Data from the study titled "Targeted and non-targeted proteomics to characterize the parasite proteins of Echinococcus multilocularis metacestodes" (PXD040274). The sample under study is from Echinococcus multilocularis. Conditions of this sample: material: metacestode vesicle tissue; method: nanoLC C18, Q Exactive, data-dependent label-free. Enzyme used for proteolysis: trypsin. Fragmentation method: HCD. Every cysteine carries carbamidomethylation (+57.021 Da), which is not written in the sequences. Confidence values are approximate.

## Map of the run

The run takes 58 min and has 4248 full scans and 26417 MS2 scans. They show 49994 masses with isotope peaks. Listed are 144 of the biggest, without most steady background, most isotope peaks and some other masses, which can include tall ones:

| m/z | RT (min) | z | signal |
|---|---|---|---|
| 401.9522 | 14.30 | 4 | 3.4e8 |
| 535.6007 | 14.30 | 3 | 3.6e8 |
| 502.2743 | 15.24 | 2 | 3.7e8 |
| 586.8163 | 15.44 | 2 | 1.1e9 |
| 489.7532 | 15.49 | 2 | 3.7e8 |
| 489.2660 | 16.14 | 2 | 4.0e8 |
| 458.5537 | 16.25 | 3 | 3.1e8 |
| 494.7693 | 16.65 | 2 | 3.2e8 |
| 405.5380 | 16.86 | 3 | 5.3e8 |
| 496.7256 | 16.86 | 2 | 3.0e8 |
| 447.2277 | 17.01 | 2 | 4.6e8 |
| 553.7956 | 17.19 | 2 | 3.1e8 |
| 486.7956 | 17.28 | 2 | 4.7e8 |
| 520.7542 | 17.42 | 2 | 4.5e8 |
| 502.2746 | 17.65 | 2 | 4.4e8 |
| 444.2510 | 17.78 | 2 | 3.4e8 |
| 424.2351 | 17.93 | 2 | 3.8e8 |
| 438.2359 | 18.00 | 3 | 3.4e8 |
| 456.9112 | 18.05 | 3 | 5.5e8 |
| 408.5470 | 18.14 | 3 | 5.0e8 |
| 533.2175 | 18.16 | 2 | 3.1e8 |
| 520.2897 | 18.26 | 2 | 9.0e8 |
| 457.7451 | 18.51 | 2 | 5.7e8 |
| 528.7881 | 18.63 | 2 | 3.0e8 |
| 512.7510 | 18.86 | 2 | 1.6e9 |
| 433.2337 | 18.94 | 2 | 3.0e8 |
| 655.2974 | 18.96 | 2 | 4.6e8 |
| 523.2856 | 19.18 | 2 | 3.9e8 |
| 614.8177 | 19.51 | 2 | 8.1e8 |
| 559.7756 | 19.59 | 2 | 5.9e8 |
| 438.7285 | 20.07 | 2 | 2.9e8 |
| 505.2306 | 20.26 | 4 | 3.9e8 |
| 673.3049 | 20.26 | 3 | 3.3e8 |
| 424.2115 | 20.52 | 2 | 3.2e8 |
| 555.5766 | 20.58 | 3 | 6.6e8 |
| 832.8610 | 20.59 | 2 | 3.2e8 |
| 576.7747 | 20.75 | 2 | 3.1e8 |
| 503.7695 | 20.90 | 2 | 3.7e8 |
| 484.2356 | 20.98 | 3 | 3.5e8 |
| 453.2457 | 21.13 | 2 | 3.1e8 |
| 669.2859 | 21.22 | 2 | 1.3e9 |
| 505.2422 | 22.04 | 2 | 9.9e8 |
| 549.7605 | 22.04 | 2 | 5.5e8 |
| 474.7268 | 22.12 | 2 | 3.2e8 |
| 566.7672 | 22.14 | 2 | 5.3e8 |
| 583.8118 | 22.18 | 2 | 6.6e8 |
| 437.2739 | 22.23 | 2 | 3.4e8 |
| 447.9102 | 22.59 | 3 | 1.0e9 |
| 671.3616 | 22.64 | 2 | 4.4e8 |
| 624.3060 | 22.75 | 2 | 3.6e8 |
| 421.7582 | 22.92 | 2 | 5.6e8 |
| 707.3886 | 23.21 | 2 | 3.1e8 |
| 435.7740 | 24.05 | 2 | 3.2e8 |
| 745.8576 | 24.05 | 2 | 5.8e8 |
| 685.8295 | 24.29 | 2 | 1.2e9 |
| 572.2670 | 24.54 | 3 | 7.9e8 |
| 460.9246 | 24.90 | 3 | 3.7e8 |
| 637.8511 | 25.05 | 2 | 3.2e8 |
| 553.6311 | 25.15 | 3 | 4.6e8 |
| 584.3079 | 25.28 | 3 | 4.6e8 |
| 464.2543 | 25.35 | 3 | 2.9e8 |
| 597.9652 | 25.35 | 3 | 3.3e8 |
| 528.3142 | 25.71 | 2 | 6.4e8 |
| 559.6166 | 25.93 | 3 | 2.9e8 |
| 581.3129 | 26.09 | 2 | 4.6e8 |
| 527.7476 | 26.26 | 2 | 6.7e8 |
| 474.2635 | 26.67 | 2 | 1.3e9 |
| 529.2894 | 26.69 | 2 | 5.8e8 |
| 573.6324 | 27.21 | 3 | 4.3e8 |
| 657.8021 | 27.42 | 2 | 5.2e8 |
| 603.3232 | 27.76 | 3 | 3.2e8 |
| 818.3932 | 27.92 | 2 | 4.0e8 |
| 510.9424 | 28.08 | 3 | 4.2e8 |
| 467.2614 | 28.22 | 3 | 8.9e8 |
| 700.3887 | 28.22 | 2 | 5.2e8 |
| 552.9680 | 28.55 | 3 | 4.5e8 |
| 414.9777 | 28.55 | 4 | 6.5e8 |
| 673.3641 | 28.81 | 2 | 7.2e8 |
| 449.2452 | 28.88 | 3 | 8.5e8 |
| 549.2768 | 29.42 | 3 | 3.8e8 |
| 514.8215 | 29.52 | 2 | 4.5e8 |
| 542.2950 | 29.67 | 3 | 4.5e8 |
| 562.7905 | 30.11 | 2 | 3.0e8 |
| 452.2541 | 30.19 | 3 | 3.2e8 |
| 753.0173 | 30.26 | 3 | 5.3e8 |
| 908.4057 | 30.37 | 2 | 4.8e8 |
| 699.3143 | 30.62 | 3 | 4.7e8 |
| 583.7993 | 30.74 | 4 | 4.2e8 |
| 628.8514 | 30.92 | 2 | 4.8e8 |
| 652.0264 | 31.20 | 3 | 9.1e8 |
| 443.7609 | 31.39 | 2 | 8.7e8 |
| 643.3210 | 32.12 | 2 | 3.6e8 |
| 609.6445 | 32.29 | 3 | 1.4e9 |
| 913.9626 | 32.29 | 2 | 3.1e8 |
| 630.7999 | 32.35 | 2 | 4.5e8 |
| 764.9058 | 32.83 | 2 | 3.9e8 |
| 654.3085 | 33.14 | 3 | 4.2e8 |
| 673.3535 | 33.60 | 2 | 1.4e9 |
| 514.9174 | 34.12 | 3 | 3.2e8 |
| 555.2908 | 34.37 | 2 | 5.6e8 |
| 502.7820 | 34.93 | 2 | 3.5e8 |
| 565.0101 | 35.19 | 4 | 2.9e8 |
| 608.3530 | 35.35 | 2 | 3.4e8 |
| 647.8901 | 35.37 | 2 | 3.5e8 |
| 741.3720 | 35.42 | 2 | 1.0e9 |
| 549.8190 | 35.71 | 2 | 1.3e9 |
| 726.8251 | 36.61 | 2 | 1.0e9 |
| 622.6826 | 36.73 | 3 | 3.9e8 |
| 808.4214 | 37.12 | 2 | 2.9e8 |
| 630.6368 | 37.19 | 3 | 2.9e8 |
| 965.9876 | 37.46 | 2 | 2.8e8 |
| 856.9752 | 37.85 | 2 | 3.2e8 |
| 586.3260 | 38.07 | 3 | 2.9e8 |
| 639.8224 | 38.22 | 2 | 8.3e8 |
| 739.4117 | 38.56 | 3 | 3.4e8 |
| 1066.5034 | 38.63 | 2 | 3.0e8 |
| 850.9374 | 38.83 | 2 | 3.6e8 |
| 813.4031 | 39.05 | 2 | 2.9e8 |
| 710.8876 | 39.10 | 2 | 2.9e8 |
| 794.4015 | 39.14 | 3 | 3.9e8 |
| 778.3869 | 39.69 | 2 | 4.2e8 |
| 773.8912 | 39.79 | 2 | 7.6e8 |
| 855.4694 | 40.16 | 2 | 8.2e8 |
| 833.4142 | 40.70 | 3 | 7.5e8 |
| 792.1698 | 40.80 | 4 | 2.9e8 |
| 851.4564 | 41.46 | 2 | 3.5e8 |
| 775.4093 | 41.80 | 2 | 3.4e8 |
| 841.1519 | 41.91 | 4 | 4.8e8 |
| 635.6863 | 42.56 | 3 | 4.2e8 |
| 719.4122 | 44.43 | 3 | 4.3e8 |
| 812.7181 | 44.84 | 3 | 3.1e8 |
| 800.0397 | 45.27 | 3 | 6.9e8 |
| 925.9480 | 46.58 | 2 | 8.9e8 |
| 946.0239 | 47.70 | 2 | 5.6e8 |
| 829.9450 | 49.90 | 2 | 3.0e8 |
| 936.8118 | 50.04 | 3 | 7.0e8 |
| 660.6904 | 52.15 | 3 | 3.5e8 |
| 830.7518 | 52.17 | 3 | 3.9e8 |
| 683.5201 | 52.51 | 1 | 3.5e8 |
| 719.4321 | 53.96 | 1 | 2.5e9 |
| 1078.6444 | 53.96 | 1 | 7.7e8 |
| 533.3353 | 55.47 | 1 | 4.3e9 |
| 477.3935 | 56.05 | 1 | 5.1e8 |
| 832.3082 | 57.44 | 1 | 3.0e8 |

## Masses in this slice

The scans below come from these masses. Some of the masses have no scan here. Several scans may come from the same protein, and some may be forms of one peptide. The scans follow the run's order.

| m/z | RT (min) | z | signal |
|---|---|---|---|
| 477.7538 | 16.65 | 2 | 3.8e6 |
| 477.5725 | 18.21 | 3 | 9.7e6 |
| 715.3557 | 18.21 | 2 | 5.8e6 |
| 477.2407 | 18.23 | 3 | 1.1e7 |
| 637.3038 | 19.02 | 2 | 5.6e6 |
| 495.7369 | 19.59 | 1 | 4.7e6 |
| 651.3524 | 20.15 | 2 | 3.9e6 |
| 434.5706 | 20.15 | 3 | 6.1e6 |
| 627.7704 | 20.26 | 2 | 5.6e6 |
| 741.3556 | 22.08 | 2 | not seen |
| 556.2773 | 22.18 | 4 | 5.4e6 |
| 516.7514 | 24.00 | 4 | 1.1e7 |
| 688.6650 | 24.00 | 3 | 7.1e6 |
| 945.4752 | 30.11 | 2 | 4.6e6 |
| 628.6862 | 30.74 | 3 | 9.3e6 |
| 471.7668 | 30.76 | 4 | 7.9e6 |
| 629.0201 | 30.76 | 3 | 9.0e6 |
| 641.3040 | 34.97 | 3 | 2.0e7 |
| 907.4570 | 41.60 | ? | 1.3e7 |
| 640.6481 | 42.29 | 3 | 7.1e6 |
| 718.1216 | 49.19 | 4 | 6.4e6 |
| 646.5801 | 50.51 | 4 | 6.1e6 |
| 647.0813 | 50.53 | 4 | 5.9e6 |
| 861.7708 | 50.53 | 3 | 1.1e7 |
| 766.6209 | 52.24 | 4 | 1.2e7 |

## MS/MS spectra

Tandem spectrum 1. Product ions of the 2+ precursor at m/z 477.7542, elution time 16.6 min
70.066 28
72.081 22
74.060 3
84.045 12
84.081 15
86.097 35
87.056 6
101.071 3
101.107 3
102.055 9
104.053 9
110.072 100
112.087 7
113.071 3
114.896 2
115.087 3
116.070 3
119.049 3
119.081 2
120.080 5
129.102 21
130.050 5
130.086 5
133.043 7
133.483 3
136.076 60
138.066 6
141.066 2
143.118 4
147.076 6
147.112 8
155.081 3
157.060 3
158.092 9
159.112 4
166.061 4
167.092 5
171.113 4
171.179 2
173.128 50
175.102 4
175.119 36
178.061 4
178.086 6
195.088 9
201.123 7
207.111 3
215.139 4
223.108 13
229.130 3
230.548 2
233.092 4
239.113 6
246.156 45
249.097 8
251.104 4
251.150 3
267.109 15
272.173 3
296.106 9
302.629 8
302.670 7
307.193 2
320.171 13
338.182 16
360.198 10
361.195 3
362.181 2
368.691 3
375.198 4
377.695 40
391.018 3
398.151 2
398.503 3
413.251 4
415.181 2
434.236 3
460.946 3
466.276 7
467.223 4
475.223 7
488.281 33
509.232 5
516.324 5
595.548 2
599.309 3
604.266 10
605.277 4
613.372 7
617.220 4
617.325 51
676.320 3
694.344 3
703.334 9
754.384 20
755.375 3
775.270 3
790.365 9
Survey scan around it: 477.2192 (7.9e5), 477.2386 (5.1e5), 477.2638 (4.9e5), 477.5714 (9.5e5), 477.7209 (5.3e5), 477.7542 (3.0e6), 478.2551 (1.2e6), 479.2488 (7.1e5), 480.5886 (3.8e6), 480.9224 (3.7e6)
Suggested sequence: SLHELEAR - 99%
Protein: Expressed protein (EmuJ_000990300, A0A068YFT6)
Peaks accounted for:
110.072,immonium H
617.325,y5
173.128,a2
246.156,y2
377.695,y6++
175.119,y1
86.097,immonium L/I
488.281,y4
754.384,y6
338.182,b3
267.109,int HE
320.171,b3-H2O
84.045,immonium E-H2O
102.055,immonium E
158.092,y1-NH3
249.097,int HE-H2O
112.087,immonium R-NH3
201.123,b2
239.113,int HE-CO
509.232,int HELE
375.198,y3
467.223,b4
229.130,y2-NH3
251.150,int LH
434.236,y7++
599.309,y5-H2O
368.691,y6-H2O++

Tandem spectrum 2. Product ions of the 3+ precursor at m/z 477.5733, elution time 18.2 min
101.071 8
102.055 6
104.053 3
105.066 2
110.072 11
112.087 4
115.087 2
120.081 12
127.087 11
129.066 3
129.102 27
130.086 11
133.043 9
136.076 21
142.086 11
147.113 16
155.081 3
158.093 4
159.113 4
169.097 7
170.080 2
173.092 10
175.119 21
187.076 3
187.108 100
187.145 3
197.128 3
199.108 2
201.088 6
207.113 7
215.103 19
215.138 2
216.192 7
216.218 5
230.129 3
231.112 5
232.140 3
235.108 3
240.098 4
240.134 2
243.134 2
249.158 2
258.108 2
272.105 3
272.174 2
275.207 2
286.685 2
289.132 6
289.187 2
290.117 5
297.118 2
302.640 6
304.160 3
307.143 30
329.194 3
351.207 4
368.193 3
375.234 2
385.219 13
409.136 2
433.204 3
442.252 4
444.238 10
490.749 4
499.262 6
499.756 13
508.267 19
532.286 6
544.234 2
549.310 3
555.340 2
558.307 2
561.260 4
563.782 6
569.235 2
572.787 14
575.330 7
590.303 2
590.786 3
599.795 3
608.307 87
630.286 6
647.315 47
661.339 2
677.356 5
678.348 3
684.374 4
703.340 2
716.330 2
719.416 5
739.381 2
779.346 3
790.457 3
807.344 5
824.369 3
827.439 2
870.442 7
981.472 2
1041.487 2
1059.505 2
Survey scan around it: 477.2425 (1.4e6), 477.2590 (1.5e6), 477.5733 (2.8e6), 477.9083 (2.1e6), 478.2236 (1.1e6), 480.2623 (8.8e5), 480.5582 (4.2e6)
Suggested sequence: DVAEQGEELQRR with an M+1 precursor - 99%
Protein: Expressed protein (EmuJ_000990300, A0A068YFT6)
Peaks accounted for:
187.108,a2
608.307,y10++
175.119,y1
508.267,y8++
215.103,b2
572.787,y9++
499.756,y8-NH3++
444.238,y7++
173.092,int AE-CO
101.071,immonium Q
870.442,y7-NH3
499.262,y8-H2O++
102.055,immonium E
201.088,int AE
563.782,y9-H2O++
158.093,y1-NH3
351.207,y5++
442.252,y3-NH3
684.374,y5-NH3
240.098,int EQ-H2O
112.087,immonium R-NH3
599.795,y10-NH3++
215.138,int EL-CO
258.108,int EQ
286.685,y4++
243.134,int EL
555.340,y4-NH3

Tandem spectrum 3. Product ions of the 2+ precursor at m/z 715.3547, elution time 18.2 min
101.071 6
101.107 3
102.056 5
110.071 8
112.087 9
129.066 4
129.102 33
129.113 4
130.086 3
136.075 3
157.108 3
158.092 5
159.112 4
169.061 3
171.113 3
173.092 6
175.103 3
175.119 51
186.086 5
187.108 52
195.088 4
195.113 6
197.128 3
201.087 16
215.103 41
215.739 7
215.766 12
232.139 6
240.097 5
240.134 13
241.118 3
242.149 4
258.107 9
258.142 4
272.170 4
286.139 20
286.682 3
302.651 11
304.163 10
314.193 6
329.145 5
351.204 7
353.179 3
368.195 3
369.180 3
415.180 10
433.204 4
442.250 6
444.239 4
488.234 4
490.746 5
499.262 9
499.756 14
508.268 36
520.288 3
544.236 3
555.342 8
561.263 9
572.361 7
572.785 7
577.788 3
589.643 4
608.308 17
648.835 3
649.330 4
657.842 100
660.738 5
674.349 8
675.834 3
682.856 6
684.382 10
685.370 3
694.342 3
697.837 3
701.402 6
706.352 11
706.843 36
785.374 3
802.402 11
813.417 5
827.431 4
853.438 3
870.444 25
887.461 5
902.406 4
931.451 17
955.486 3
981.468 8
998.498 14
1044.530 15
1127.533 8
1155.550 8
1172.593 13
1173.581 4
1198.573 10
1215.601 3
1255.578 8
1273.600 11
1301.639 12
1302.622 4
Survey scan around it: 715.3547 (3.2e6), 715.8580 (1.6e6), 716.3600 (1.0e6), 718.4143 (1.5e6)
Suggested sequence: DVAEQGEELQRR - 99%
Protein: Expressed protein (EmuJ_000990300, A0A068YFT6)
Peaks accounted for:
657.842,y11++
187.108,a2
175.119,y1
215.103,b2
508.268,y8++
706.843,precursor-NH3++
870.444,y7-NH3
286.139,b3
608.308,y10++
201.087,int AE
499.756,y8-NH3++
998.498,y8-NH3
706.352,precursor-H2O++
415.180,b4
684.382,y5-NH3
1198.573,y10-NH3
112.087,immonium R-NH3
258.107,int EQ
499.262,y8-H2O++
555.342,y4-NH3
1127.533,y9-NH3
1255.578,b11
572.785,y9++
572.361,y4
442.250,y3-NH3
101.071,immonium Q
173.092,int AE-CO
701.402,y5
314.193,y2-NH3
887.461,y7
813.417,y6-NH3
240.097,int EQ-H2O
102.056,immonium E
329.145,int AEQ
158.092,y1-NH3
186.086,int QG
258.142,a3
444.239,y7++
129.113,immonium R
242.149,int LQ
649.330,y11-NH3++
171.113,int VA
157.108,y1-H2O
648.835,y11-H2O++
1215.601,y10

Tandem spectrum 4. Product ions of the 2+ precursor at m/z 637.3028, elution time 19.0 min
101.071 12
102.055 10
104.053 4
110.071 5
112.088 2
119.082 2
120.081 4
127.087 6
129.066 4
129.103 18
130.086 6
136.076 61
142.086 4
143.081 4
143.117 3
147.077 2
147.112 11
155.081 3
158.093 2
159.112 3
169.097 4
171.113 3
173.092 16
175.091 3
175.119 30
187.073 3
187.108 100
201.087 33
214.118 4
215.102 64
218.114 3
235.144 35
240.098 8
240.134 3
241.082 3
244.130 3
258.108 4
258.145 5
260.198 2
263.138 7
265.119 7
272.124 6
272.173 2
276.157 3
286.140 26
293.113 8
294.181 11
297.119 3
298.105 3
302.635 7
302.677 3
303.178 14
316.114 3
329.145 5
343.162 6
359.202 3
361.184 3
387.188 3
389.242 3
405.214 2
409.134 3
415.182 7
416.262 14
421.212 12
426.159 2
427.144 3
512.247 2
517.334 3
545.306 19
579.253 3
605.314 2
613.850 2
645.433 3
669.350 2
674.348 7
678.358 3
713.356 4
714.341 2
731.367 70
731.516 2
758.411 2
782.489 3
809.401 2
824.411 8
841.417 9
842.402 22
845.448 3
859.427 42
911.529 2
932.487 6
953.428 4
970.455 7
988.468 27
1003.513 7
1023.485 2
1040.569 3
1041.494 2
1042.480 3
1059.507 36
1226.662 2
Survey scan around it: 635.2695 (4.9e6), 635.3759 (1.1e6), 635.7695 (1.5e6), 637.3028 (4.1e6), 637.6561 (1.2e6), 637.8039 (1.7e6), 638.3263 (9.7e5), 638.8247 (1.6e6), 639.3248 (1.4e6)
Relative to scan 3, the neutral mass is about 156.10 Da lighter. Recurring here: that scan's b2, b3, b4 and y1. Shifted by that mass: that scan's y4 to 416.262 (y3 here), y5 to 545.306 (y4 here), y7 to 731.367 (y6 here), y10 to 1059.507 (y9 here).
Suggested sequence: DVAEQGEELQR - 99%
Protein: Expressed protein (EmuJ_000990300, A0A068YFT6)
Peaks accounted for:
187.108,a2
731.367,y6
215.102,b2
859.427,y7
1059.507,y9
201.087,int AE
175.119,y1
988.468,y8
286.140,b3
842.402,y7-NH3
545.306,y4
173.092,int AE-CO
416.262,y3
303.178,y2
101.071,immonium Q
421.212,y7-H2O++
102.055,immonium E
841.417,y7-H2O
240.098,int EQ-H2O
674.348,y5
415.182,b4
970.455,y8-H2O
258.145,a3
329.145,int AEQ
258.108,int EQ
713.356,y6-H2O
953.428,b9-H2O
1042.480,y9-NH3
187.073,int GE
298.105,int GEE-H2O
171.113,int VA
316.114,int GEE
387.188,a4
143.117,int VA-CO
158.093,y1-NH3
714.341,y6-NH3
1041.494,y9-H2O
112.088,immonium R-NH3

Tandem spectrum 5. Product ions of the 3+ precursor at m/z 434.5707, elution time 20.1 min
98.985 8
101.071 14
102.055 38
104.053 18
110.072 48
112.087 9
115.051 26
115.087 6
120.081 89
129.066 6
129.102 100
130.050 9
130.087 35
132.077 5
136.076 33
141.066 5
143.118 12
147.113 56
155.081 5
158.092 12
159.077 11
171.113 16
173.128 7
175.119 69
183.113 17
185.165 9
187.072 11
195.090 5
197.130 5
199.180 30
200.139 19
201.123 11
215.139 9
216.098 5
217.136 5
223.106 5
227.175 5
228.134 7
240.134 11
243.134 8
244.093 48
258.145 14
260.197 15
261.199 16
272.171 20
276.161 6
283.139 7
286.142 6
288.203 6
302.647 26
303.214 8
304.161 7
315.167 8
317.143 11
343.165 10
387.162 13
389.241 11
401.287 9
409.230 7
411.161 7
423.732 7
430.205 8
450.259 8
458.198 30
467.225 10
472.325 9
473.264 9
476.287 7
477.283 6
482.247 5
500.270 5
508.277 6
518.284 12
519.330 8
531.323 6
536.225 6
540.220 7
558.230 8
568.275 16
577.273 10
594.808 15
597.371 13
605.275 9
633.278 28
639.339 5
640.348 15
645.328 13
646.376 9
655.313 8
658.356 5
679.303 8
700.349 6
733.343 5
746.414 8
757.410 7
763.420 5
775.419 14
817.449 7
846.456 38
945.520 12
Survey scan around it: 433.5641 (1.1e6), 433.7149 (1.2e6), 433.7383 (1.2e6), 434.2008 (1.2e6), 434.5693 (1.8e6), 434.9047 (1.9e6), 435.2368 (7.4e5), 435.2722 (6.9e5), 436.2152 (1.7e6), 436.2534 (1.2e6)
Suggested sequence: LGGEVAEKELEK - 99%
Protein: Expressed protein (EmuJ_000990300, A0A068YFT6)
Peaks accounted for:
129.102,y1-H2O
147.113,y1
244.093,int GGE
846.456,y7
102.055,immonium E
130.087,y1-NH3
200.139,a3
171.113,b2
594.808,y11++
258.145,y2-H2O
775.419,y6
518.284,y4
945.520,y8
143.118,a2
389.241,y3
646.376,y5
473.264,y8++
423.732,y7++
757.410,y6-H2O
228.134,b3
500.270,y4-H2O

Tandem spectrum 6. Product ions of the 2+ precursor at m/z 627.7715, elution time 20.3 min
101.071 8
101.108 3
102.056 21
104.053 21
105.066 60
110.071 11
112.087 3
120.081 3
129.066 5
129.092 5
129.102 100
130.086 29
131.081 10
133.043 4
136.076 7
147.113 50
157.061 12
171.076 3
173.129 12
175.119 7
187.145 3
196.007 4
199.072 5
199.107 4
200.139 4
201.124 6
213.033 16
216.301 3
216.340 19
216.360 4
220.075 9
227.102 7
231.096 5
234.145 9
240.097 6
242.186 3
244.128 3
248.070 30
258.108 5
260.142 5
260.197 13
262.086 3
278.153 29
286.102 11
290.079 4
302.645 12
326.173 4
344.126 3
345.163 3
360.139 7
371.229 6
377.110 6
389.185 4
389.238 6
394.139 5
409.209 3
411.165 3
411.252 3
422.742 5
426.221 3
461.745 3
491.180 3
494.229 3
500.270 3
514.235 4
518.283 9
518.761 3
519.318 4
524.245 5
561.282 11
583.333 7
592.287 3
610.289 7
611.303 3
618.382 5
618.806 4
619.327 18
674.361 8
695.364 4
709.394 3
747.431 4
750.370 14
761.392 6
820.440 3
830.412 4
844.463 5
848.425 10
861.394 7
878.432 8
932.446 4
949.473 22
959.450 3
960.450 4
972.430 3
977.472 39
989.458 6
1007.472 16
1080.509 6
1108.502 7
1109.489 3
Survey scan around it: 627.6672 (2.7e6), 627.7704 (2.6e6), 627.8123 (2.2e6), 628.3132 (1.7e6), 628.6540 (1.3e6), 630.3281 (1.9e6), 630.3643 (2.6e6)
Suggested sequence: SCEQMTEELK - 99%
Protein: Expressed protein (EmuJ_000990300, A0A068YFT6)
Peaks accounted for:
129.102,y1-H2O
147.113,y1
248.070,b2
130.086,y1-NH3
102.056,immonium E
104.053,immonium M
619.327,y5
1007.472,y8
750.370,y6
260.197,y2
220.075,a2
518.283,y4
101.071,immonium Q
878.432,y7
360.139,int TEE
389.238,y3
989.458,y8-H2O
377.110,b3
371.229,y3-H2O
133.043,immonium C(cam)
101.108,immonium K
242.186,y2-H2O
491.180,int MTEE
500.270,y4-H2O
Likely co-fragmented peptide: RFQEISSEMK (2+), giving y2 278.153, y4 494.229, b4 561.282, b5 674.361, b6 761.392, b7 848.425, b8 977.472, b9 1108.502

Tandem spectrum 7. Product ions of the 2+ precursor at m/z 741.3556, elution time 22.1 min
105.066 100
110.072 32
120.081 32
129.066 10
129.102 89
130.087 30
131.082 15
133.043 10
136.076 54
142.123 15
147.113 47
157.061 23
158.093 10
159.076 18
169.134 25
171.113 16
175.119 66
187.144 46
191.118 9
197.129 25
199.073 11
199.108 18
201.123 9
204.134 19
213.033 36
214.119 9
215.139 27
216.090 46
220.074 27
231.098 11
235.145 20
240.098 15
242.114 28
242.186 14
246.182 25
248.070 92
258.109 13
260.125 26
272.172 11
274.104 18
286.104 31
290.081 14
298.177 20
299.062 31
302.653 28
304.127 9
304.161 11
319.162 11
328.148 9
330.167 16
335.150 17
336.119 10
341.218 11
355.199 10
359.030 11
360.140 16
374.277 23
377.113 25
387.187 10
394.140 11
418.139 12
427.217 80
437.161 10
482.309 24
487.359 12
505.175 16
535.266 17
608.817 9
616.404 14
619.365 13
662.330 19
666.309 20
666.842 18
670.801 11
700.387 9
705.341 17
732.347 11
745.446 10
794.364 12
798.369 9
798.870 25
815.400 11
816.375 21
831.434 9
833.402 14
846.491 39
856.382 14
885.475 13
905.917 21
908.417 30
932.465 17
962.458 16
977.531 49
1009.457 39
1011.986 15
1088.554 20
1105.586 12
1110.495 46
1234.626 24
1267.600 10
Compared with scan 6, this peptide measures about 227.17 Da heavier. Recurring here: scan 6's b2, b3 and y1. Moved by the same mass: that scan's y2 to 487.359 (y4 here), y3 to 616.404 (y5 here), y4 to 745.446 (y6 here), y5 to 846.491 (y7 here), y6 to 977.531 (y8 here).
Suggested sequence: SCEQMTEELKVK - 99%
Protein: Expressed protein (EmuJ_000990300, A0A068YFT6)
Peaks accounted for:
248.070,b2
129.102,y1-H2O
977.531,y8
147.113,y1
846.491,y7
130.087,y1-NH3
220.074,a2
377.113,b3
246.182,y2
1234.626,y10
374.277,y3
1088.554,y9-NH3
360.140,int TEE
505.175,b4
616.404,y5
487.359,y4
418.139,int CEQ
1105.586,y9
732.347,precursor-H2O++
745.446,y6
133.043,immonium C(cam)
608.817,y10-H2O++

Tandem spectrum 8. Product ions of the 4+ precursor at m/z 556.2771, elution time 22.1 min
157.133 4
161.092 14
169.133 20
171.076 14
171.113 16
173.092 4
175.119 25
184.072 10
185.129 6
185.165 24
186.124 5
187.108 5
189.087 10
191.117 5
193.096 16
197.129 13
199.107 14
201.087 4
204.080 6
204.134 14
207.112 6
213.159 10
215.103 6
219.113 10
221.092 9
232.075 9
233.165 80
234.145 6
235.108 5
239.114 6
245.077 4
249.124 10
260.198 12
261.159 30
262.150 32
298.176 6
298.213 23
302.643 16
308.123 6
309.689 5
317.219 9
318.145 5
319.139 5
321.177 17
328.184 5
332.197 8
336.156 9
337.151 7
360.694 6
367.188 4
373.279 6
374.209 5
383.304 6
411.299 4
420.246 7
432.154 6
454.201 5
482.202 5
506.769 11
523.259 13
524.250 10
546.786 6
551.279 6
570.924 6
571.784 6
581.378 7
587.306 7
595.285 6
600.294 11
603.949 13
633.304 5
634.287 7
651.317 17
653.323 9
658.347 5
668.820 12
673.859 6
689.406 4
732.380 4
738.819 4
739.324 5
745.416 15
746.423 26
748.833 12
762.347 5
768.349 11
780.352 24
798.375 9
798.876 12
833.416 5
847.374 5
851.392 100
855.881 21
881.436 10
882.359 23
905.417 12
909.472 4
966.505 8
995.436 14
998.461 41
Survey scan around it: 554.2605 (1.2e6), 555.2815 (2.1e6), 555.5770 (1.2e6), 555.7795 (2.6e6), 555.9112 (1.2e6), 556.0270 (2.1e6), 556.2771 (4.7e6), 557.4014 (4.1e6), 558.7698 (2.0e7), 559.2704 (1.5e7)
Suggested sequence: TPVIVDVCHGHEEESSIRR with an M+2 precursor - 99%
Protein: Expressed protein (EmuJ_000990300, A0A068YFT6)
Peaks accounted for:
175.119,y1
855.881,y14++
171.113,a2
199.107,b2
603.949,y15+++
748.833,y12++
905.417,y15++
668.820,y11++
798.876,y13++ isotope
600.294,y10++
798.375,y13++
551.279,precursor-H2O++++
571.784,y9++
570.924,y14+++
298.176,b3
374.209,y6++
309.689,y5++
847.374,y14-NH3++

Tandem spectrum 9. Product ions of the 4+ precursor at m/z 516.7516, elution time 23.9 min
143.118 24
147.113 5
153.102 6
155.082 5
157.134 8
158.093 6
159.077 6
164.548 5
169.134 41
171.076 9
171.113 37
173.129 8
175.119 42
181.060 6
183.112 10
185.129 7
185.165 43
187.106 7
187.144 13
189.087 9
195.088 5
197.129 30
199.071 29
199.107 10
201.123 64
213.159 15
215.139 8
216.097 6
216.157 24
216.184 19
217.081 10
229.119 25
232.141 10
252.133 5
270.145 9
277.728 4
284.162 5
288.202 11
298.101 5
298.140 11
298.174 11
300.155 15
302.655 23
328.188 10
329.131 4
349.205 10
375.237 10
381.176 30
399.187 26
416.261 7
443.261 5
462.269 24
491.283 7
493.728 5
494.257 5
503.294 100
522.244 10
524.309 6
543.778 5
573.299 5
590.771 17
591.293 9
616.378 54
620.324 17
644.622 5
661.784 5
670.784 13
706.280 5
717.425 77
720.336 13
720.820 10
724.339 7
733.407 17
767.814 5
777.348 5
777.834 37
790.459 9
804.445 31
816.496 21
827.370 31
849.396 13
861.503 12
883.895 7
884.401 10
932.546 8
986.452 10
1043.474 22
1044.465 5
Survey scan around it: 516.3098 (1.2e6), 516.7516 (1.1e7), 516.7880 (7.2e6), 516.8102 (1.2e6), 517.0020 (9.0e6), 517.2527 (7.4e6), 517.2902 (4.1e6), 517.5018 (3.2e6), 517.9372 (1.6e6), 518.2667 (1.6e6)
Suggested sequence: TPVIVDVCHGHEEESSIR - 99%
Protein: Expressed protein (EmuJ_000990300, A0A068YFT6)
Peaks accounted for:
175.119,y1
171.113,a2
777.834,y13++
827.370,y14++
462.269,y4
1043.474,y9
590.771,y10++
849.396,y7
670.784,y11++
288.202,y2
298.174,b3
986.452,y8
522.244,y9++
884.401,y15++ isotope
199.107,b2
328.188,int IVD
375.237,y3
883.895,y15++
524.309,int PVIVD
158.093,y1-NH3
661.784,y11-H2O++
573.299,y5-H2O
493.728,y8++
Likely co-fragmented peptide: DLAIESSAVK (2+), giving y1 147.113, b2 229.119, b3 300.155, y5 491.283, y6 620.324, y7 733.407, y8 804.445

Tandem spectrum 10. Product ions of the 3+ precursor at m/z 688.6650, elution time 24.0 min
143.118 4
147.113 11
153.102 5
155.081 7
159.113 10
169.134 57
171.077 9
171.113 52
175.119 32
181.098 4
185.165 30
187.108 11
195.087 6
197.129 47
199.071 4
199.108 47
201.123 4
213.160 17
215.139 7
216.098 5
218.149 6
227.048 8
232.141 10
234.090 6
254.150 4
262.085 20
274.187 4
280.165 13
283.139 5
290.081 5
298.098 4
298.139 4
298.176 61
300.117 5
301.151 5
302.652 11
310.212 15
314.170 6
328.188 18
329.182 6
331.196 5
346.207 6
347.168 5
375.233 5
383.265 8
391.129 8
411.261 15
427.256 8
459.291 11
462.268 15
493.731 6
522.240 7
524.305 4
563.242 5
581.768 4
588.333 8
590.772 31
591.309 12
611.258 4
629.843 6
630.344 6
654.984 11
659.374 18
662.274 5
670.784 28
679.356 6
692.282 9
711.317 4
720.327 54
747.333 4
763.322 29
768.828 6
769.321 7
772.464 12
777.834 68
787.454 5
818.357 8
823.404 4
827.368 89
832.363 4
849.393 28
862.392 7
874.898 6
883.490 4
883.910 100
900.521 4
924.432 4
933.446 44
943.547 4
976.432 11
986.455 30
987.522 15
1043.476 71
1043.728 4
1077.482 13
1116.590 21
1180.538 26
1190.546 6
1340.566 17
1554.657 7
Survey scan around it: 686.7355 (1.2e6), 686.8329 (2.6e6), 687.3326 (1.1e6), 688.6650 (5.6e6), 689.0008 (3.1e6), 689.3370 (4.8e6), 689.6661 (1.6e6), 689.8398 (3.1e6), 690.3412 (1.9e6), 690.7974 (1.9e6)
Same neutral mass as scan 9, at another charge and at about the same time. Recurring here: that scan's y8++, y9, y9++, y10++, y11++, y13++, y14++ and y15++.
Suggested sequence: TPVIVDVCHGHEEESSIR - 99%
Protein: Expressed protein (EmuJ_000990300, A0A068YFT6)
Peaks accounted for:
883.910,y15++
827.368,y14++
1043.476,y9
777.834,y13++
298.176,b3
169.134,int PV-CO
720.327,y12++
171.113,a2
199.108,b2
197.129,int PV
933.446,y16++
175.119,y1
590.772,y10++
986.455,y8
185.165,int VI-CO
670.784,y11++
849.393,y7
1180.538,y10
328.188,int IVD
213.160,int VI
1340.566,y11
411.261,b4
310.212,int PVI
462.268,y4
280.165,b3-H2O
591.309,y5
654.984,y17+++
427.256,int VIVD
383.265,a4
818.357,y14-H2O++
1554.657,y13
769.321,y13-NH3++
522.240,y9++
493.731,y8++
768.828,y13-H2O++
195.087,int HG
314.170,int VDV
874.898,y15-H2O++
375.233,y3
662.274,y11-NH3++
298.098,int CH
581.768,y10-H2O++
524.305,int PVIVD
181.098,b2-H2O
201.123,int SI
924.432,y16-H2O++
832.363,y7-NH3
711.317,y12-H2O++
Likely co-fragmented peptide: TCESQLAELQAK (2+), giving y1 147.113, y2 218.149, b2 262.085, y3 346.207, b3 391.129, y4 459.291, y5 588.333, y6 659.374, y8 900.521, y10 1116.590

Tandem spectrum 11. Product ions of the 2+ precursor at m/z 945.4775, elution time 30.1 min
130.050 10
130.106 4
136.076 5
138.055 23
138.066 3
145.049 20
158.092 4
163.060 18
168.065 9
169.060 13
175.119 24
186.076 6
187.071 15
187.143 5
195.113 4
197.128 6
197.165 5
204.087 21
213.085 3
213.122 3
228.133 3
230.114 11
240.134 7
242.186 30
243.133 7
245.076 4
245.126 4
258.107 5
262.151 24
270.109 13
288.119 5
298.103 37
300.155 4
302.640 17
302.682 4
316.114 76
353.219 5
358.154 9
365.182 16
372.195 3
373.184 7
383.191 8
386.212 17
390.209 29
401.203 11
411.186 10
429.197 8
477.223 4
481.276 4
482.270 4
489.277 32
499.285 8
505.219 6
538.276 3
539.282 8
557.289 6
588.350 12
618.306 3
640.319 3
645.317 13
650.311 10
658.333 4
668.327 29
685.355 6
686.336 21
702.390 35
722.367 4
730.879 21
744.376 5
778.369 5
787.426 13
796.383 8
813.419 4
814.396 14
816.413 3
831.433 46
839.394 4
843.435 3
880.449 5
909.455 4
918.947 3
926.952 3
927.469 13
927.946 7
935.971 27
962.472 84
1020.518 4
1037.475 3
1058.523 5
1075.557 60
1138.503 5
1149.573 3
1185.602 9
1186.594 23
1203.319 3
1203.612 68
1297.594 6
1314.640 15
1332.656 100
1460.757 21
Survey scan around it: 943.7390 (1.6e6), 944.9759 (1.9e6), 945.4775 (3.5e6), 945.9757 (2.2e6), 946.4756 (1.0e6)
Suggested sequence: EGELKEQLMENVVQSR with an M+1 precursor - 99%
Protein: Expressed protein (EmuJ_000990300, A0A068YFT6)
Peaks accounted for:
1332.656,y11
962.472,y8
316.114,b3
1203.612,y10
1075.557,y9
831.433,y7
298.103,b3-H2O
702.390,y6
489.277,y4
242.186,int LK
390.209,y3
668.327,b6-H2O
935.971,precursor-H2O++
262.151,y2
175.119,y1
1186.594,y10-NH3
730.879,y12++
1460.757,y12
686.336,b6
187.071,b2
1314.640,y11-H2O
814.396,b7
169.060,b2-H2O
927.469,b8
787.426,y13++
588.350,y5
401.203,a4
230.114,int EQ-CO
411.186,b4-H2O
1185.602,y10-H2O
539.282,b5-H2O
429.197,b4
796.383,b7-H2O
499.285,int LKEQ
243.133,int EL
373.184,y3-NH3
685.355,y6-NH3
557.289,b5
258.107,int EQ
288.119,a3
1058.523,b9
880.449,y15++
300.155,int GEL
158.092,y1-NH3
813.419,y7-H2O
245.126,y2-NH3
722.367,y12-NH3++
228.133,int VQ
372.195,y3-H2O
538.276,y9++
843.435,y14-NH3++

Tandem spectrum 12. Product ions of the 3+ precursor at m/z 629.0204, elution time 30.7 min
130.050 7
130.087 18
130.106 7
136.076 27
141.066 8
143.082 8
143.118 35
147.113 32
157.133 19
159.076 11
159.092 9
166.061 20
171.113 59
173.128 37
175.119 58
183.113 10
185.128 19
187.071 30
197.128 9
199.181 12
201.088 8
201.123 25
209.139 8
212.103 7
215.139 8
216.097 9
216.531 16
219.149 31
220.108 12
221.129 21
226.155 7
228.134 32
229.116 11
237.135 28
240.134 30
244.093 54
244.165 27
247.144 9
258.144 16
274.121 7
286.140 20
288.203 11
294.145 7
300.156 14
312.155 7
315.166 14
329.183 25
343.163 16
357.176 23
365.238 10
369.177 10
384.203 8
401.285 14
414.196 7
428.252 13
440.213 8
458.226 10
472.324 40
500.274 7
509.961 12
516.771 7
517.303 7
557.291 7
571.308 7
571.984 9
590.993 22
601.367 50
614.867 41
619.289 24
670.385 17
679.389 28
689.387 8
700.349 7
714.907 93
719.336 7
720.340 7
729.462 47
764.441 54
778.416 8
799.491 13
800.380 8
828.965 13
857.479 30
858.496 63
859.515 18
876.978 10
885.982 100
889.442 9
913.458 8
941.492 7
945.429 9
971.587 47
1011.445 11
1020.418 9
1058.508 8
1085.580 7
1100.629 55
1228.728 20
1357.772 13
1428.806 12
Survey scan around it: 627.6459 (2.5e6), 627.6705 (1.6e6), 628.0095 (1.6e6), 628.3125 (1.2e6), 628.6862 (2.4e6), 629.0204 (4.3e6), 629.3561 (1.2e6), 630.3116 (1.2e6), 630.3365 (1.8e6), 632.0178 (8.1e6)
Suggested sequence: LGGEVAEKELEKEALLR with an M+1 precursor - 99%
Protein: Expressed protein (EmuJ_000990300, A0A068YFT6)
Peaks accounted for:
885.982,y16++
714.907,y12++
858.496,y7
171.113,b2
175.119,y1
1100.629,y9
764.441,y13++
244.093,int GGE
601.367,y5
971.587,y8
729.462,y6
614.867,y10++
472.324,y4
143.118,a2
228.134,b3
240.134,int EK-H2O
187.071,int GE
857.479,y15++
679.389,y11++
329.183,a4
357.176,b4
590.993,y16+++
1228.728,y10
286.140,int GEV
157.133,int AL-CO
185.128,int AL
670.385,y11-H2O++
258.144,int EK
343.163,int GGEV
300.156,int EVA
401.285,y3
428.252,int VAEK
828.965,y14++
1357.772,y11
1428.806,y12
159.076,int GE-CO
288.203,y2
876.978,y16-H2O++
458.226,int AEKE
365.238,y6++
571.984,y15+++
201.088,int AE
913.458,b9
384.203,b8-NH3++
500.274,int EKEL

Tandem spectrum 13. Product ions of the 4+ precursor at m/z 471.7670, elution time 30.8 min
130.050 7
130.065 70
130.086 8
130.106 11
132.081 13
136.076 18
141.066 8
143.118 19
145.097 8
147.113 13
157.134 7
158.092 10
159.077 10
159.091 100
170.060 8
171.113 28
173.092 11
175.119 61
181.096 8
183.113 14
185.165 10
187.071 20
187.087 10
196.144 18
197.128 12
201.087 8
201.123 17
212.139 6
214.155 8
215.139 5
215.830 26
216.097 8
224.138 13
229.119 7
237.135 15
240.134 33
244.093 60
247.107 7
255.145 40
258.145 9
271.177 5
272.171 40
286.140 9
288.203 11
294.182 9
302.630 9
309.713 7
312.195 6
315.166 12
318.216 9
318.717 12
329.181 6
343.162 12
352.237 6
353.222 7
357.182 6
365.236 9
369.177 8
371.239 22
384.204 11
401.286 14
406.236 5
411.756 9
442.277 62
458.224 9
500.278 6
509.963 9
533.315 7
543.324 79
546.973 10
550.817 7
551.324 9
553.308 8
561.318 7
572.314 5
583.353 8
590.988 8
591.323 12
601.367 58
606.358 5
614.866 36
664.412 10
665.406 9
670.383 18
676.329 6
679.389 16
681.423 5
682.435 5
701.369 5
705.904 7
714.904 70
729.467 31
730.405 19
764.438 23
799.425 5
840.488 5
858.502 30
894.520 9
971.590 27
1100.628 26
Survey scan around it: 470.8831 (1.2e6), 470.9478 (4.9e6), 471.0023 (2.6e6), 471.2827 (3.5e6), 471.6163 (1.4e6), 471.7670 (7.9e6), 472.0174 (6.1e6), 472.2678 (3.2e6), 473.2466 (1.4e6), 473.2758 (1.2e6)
Compared with scan 5, the neutral mass is about 582.35 Da heavier. The peaks in common include that scan's b2. Shifted by that mass, divided by the ion's charge: that scan's y1 to 729.467 (y6 here), y3 to 971.590 (y8 here), y4 to 1100.628 (y9 here), y7++ to 714.904 (y12++ here), y8++ to 764.438 (y13++ here).
Suggested sequence: LGGEVAEKELEKEALLR - 99%
Protein: Expressed protein (EmuJ_000990300, A0A068YFT6)
Peaks accounted for:
714.904,y12++
175.119,y1
244.093,int GGE
601.367,y5
614.866,y10++
729.467,y6
858.502,y7
171.113,b2
971.590,y8
1100.628,y9
764.438,y13++
143.118,a2
670.383,y11-H2O++
679.389,y11++
401.286,y3
591.323,y16+++ isotope
343.162,int GGEV
384.204,b8-NH3++
288.203,y2
158.092,y1-NH3
286.140,int GEV
551.324,y9++ isotope
509.963,y13+++
365.236,y6++
458.224,int AEKE
590.988,y16+++
583.353,y5-H2O
550.817,y9++
705.904,y12-H2O++
329.181,a4
357.182,b4
840.488,y7-H2O
271.177,y2-NH3
606.358,y10-NH3++

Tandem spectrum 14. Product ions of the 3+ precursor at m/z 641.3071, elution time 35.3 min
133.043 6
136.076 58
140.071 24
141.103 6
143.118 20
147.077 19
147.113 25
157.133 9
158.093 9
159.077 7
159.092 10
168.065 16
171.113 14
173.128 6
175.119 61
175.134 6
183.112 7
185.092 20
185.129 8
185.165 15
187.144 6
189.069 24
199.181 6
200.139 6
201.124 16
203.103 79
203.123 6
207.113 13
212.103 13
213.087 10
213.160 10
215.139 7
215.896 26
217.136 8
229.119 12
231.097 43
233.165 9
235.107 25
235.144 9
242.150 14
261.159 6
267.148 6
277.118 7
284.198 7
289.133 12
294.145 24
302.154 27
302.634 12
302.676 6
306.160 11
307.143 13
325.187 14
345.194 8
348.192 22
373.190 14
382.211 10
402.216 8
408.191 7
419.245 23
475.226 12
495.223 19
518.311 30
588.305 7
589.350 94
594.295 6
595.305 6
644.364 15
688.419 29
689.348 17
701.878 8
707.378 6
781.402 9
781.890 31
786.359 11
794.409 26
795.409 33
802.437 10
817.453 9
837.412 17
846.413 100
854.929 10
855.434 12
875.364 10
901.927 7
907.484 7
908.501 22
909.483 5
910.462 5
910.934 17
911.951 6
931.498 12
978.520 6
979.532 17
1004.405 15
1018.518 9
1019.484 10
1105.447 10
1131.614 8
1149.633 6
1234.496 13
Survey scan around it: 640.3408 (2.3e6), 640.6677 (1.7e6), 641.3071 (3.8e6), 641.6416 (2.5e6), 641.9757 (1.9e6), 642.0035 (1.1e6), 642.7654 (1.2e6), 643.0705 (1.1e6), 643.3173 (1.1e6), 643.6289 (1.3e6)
Suggested sequence: TEECDRLSNEVAVLMR - 99%
Protein: Expressed protein (EmuJ_000990300, A0A068YFT6)
Peaks accounted for:
846.413,y14++
589.350,y5
203.103,a2
175.119,y1
231.097,b2
781.890,y13++
518.311,y4
688.419,y6
419.245,y3
143.118,int VA-CO
837.412,y14-H2O++
910.934,y15++
201.124,int LS
185.165,int VL-CO
644.364,y11++
171.113,int VA
1234.496,b10
289.133,y2-NH3
229.119,int EV
931.498,y8
306.160,y2
213.160,int VL
213.087,b2-H2O
1105.447,b9
817.453,y7
158.093,y1-NH3
1018.518,y9
402.216,y3-NH3
1131.614,y10
701.878,y12++
183.112,int LS-H2O
901.927,y15-H2O++
284.198,int AVL
173.128,int LS-CO
133.043,immonium C(cam)

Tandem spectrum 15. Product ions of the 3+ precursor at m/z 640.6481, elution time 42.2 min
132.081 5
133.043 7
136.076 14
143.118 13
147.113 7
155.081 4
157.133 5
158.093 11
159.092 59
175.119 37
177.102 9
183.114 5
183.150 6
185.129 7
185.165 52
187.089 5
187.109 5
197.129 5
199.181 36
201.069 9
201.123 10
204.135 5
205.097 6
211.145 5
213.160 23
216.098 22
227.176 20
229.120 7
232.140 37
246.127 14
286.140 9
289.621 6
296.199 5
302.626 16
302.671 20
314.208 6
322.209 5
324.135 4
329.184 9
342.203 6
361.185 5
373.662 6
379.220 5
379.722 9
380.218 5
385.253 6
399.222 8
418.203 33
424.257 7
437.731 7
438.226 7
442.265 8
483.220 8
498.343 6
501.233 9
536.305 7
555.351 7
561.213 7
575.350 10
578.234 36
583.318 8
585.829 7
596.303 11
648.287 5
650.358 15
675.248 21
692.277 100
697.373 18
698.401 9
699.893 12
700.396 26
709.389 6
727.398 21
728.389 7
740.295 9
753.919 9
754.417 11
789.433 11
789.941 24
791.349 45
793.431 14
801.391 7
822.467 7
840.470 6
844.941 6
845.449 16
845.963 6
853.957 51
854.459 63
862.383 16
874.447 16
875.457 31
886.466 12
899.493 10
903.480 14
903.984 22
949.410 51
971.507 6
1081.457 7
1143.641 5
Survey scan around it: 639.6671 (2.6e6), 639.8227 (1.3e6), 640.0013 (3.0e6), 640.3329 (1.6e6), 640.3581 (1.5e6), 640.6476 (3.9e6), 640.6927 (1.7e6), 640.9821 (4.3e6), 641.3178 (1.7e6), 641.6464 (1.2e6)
Suggested sequence: LLSQLGDLMSAVNCGEGR - 99%
Protein: Expressed protein (EmuJ_000990300, A0A068YFT6)
Peaks accounted for:
692.277,y6
949.410,y9
791.349,y7
175.119,y1
232.140,y2
578.234,y5
199.181,a2
418.203,y4
727.398,b7
675.248,y6-NH3
227.176,b2
862.383,y8
158.093,y1-NH3
329.184,int LSQ
286.140,int LGD
442.265,b4
399.222,int LGDL
555.351,b5
822.467,b8-H2O
133.043,immonium C(cam)
561.213,y5-NH3
424.257,b4-H2O
840.470,b8
709.389,b7-H2O
314.208,b3
289.621,y5++
361.185,y3
296.199,b3-H2O

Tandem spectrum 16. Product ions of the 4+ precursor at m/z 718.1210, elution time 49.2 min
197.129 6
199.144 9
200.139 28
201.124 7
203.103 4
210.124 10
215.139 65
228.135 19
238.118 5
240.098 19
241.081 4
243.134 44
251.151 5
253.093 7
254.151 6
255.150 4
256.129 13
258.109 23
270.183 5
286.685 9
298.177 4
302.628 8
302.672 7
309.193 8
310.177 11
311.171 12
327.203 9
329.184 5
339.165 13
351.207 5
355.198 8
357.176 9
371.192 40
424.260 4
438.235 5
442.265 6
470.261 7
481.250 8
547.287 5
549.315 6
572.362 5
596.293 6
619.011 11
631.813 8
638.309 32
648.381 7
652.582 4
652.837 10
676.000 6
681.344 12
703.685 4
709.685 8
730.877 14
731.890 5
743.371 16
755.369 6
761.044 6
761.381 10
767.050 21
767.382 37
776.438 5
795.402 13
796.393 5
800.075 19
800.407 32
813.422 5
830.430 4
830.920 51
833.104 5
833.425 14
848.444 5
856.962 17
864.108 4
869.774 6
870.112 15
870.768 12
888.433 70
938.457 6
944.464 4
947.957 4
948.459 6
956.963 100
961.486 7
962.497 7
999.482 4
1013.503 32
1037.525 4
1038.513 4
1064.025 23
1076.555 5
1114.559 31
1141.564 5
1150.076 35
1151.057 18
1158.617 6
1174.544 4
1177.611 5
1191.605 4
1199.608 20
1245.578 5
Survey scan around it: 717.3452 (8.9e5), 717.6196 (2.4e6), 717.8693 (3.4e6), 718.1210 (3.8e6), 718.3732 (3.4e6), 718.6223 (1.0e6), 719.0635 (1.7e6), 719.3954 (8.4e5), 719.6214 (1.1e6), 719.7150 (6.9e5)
Suggested sequence: IEQVVATTLHDAEVVATEMEELRQR with an M+2 precursor - 99%
Protein: Expressed protein (EmuJ_000990300, A0A068YFT6)
Peaks accounted for:
956.963,y16++
888.433,y15++
215.139,a2
830.920,y14++
243.134,b2
371.192,b3
767.382,y20+++ isotope
1150.076,y20++
638.309,y16+++
800.407,y21+++ isotope
1013.503,y17++
1114.559,y19++
200.139,int QV-CO
1064.025,y18++
258.109,int EQ
767.050,y20+++
1199.608,y21++
800.075,y21+++
228.135,int QV
240.098,int EQ-H2O
743.371,y19+++
730.877,y12++
339.165,int EQV-H2O
795.402,y13++
681.344,y11++
357.176,int EQV
199.144,int VV
286.685,y4++
327.203,int QVV
631.813,y10++
709.685,y18+++
481.250,y7++
253.093,int HD
962.497,y7 isotope
961.486,y7
470.261,b4
442.265,a4
676.000,y17+++
596.293,y9++
948.459,y16-NH3++
1141.564,y20-NH3++
1245.578,y10-NH3
813.422,y6-NH3
251.151,int LH
270.183,int VVA
351.207,y5++
833.104,y22+++
572.362,y4
947.957,y16-H2O++
1174.544,y9-NH3
944.464,y7-NH3
830.430,b16-NH3++
203.103,int TT

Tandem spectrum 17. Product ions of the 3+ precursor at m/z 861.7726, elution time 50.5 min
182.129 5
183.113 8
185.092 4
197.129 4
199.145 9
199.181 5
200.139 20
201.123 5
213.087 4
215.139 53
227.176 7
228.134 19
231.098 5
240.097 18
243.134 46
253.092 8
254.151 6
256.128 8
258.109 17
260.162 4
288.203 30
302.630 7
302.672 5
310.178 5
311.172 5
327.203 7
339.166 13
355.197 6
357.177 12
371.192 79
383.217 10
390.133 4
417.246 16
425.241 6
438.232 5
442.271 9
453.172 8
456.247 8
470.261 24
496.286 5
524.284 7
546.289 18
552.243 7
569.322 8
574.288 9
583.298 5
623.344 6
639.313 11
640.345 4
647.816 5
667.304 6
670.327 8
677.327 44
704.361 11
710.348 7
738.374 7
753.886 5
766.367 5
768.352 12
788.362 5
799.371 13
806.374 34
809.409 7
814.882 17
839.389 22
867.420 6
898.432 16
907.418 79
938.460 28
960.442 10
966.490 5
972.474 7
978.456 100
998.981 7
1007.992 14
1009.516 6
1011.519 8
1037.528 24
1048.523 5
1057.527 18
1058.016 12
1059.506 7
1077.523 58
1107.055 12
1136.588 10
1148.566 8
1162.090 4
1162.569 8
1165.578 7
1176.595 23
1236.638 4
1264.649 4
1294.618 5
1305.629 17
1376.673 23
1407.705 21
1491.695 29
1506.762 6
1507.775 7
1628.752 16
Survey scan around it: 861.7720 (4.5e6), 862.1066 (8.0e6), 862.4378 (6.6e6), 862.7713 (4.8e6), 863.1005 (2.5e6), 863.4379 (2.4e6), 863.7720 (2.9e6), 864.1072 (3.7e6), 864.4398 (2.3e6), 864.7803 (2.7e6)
Suggested sequence: IEQVVATTLHDAEVVATEMEELR - 99%
Protein: Expressed protein (EmuJ_000990300, A0A068YFT6)
Peaks accounted for:
978.456,y8
907.418,y7
371.192,b3
1077.523,y9
215.139,a2
243.134,b2
677.327,y5
806.374,y6
288.203,y2
1491.695,y13
470.261,b4
1376.673,y12
1176.595,y10
1407.705,b13
200.139,int QV-CO
228.134,int QV
546.289,y4
1057.527,y19++
240.097,int EQ-H2O
1305.629,y11
258.109,int EQ
814.882,y14++
417.246,y3
1628.752,y14
1007.992,y18++
339.166,y5++
1107.055,y20++
357.177,int EQV
704.361,b13++
960.442,y8-H2O
199.145,int VV
456.247,int EQVV
253.092,int HD
569.322,b5
1162.569,y21-NH3++
1148.566,b21++
453.172,int HDAE
1507.775,b14 isotope
1059.506,y9-H2O
738.374,y20+++
327.203,int QVV
998.981,y18-H2O++
972.474,y17++
1506.762,b14
623.344,b6-NH3
231.098,int TE
788.362,y6-H2O
1048.523,y19-H2O++
753.886,b14++
213.087,int TE-H2O
390.133,int EME
1162.090,y21-H2O++

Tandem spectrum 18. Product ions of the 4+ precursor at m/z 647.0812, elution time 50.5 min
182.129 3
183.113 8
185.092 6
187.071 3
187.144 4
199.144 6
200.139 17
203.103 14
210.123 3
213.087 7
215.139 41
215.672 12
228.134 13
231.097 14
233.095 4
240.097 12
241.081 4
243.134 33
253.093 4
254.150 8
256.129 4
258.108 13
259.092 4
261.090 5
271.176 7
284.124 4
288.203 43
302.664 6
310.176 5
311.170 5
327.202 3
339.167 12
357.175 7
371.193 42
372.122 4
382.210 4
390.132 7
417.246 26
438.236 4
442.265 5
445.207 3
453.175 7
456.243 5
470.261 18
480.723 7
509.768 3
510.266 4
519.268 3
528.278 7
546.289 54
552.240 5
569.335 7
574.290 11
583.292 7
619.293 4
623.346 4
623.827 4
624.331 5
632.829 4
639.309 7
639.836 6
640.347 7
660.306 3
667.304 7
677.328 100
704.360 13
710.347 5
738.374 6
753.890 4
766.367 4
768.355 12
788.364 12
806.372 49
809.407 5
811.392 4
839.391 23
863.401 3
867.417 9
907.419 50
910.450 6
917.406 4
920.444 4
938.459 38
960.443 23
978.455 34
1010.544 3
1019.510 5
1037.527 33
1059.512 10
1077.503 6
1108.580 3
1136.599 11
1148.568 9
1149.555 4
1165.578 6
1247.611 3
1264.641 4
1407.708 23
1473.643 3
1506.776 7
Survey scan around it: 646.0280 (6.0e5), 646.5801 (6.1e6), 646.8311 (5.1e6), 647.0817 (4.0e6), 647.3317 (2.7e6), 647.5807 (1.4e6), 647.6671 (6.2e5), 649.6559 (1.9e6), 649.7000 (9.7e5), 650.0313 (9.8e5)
Suggested sequence: IEQVVATTLHDAEVVATEMEELR with an M+2 precursor - 99%
Protein: Expressed protein (EmuJ_000990300, A0A068YFT6)
Peaks accounted for:
677.328,y5
546.289,y4
907.419,y7
806.372,y6
288.203,y2
371.193,b3
215.139,a2
978.455,y8
243.134,b2
417.246,y3
1407.708,b13
960.443,y8-H2O
470.261,b4
200.139,int QV-CO
231.097,int TE
203.103,int TT
704.360,b13++
258.108,int EQ
228.134,int QV
788.364,y6-H2O
339.167,y5++
240.097,int EQ-H2O
1059.512,y9-H2O
528.278,y4-H2O
357.175,int EQV
390.132,int EME
480.723,y8-H2O++
453.175,int HDAE
213.087,int TE-H2O
569.335,b5
271.176,y2-NH3
1506.776,b14
185.092,int TT-H2O
738.374,y20+++
199.144,int VV
639.836,b12++
261.090,int EM
1019.510,b19++
442.265,a4
456.243,int EQVV
241.081,int EE-H2O
259.092,int EE
253.093,int HD
233.095,int EM-CO
753.890,b14++
372.122,int EME-H2O
445.207,y7-H2O++
660.306,y5-NH3
187.071,int DA
327.202,int QVV

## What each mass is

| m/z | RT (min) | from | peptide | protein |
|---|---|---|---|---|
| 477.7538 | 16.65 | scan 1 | SLHELEAR | Expressed protein (A0A068YFT6) |
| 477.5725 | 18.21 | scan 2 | DVAEQGEELQRR with an M+1 precursor | Expressed protein (A0A068YFT6) |
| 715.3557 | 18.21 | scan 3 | DVAEQGEELQRR | Expressed protein (A0A068YFT6) |
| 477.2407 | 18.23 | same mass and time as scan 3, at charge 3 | DVAEQGEELQRR | Expressed protein (A0A068YFT6) |
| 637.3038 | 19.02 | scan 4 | DVAEQGEELQR | Expressed protein (A0A068YFT6) |
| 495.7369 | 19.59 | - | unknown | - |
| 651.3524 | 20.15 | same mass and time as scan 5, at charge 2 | LGGEVAEKELEK | Expressed protein (A0A068YFT6) |
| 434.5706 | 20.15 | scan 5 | LGGEVAEKELEK | Expressed protein (A0A068YFT6) |
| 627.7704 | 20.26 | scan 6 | SCEQMTEELK | Expressed protein (A0A068YFT6) |
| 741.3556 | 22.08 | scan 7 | SCEQMTEELKVK | Expressed protein (A0A068YFT6) |
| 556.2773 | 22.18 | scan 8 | TPVIVDVCHGHEEESSIRR with an M+2 precursor | Expressed protein (A0A068YFT6) |
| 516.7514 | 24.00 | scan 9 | TPVIVDVCHGHEEESSIR | Expressed protein (A0A068YFT6) |
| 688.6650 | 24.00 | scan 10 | TPVIVDVCHGHEEESSIR | Expressed protein (A0A068YFT6) |
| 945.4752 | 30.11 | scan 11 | EGELKEQLMENVVQSR with an M+1 precursor | Expressed protein (A0A068YFT6) |
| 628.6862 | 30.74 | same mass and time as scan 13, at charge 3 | LGGEVAEKELEKEALLR | Expressed protein (A0A068YFT6) |
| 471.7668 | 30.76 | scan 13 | LGGEVAEKELEKEALLR | Expressed protein (A0A068YFT6) |
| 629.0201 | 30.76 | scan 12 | LGGEVAEKELEKEALLR with an M+1 precursor | Expressed protein (A0A068YFT6) |
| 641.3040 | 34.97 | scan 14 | TEECDRLSNEVAVLMR | Expressed protein (A0A068YFT6) |
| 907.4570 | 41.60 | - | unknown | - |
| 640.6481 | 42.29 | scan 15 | LLSQLGDLMSAVNCGEGR | Expressed protein (A0A068YFT6) |
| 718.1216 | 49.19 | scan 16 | IEQVVATTLHDAEVVATEMEELRQR with an M+2 precursor | Expressed protein (A0A068YFT6) |
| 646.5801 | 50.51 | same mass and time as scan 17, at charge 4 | IEQVVATTLHDAEVVATEMEELR | Expressed protein (A0A068YFT6) |
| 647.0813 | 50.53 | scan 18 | IEQVVATTLHDAEVVATEMEELR with an M+2 precursor | Expressed protein (A0A068YFT6) |
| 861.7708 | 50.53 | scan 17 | IEQVVATTLHDAEVVATEMEELR | Expressed protein (A0A068YFT6) |
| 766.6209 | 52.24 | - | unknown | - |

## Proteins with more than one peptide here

- Scans 1, 2, 3, 4, 5, 6, 7, 8, 9, 10, 11, 12, 13, 14, 15, 16, 17 and 18: 14 peptides of Expressed protein (EmuJ_000990300, A0A068YFT6). These scans cover residues 19-34, 80-98, 181-192, 195-202, 210-227, 242-257, 273-301 and 312-336 of its 395 residues.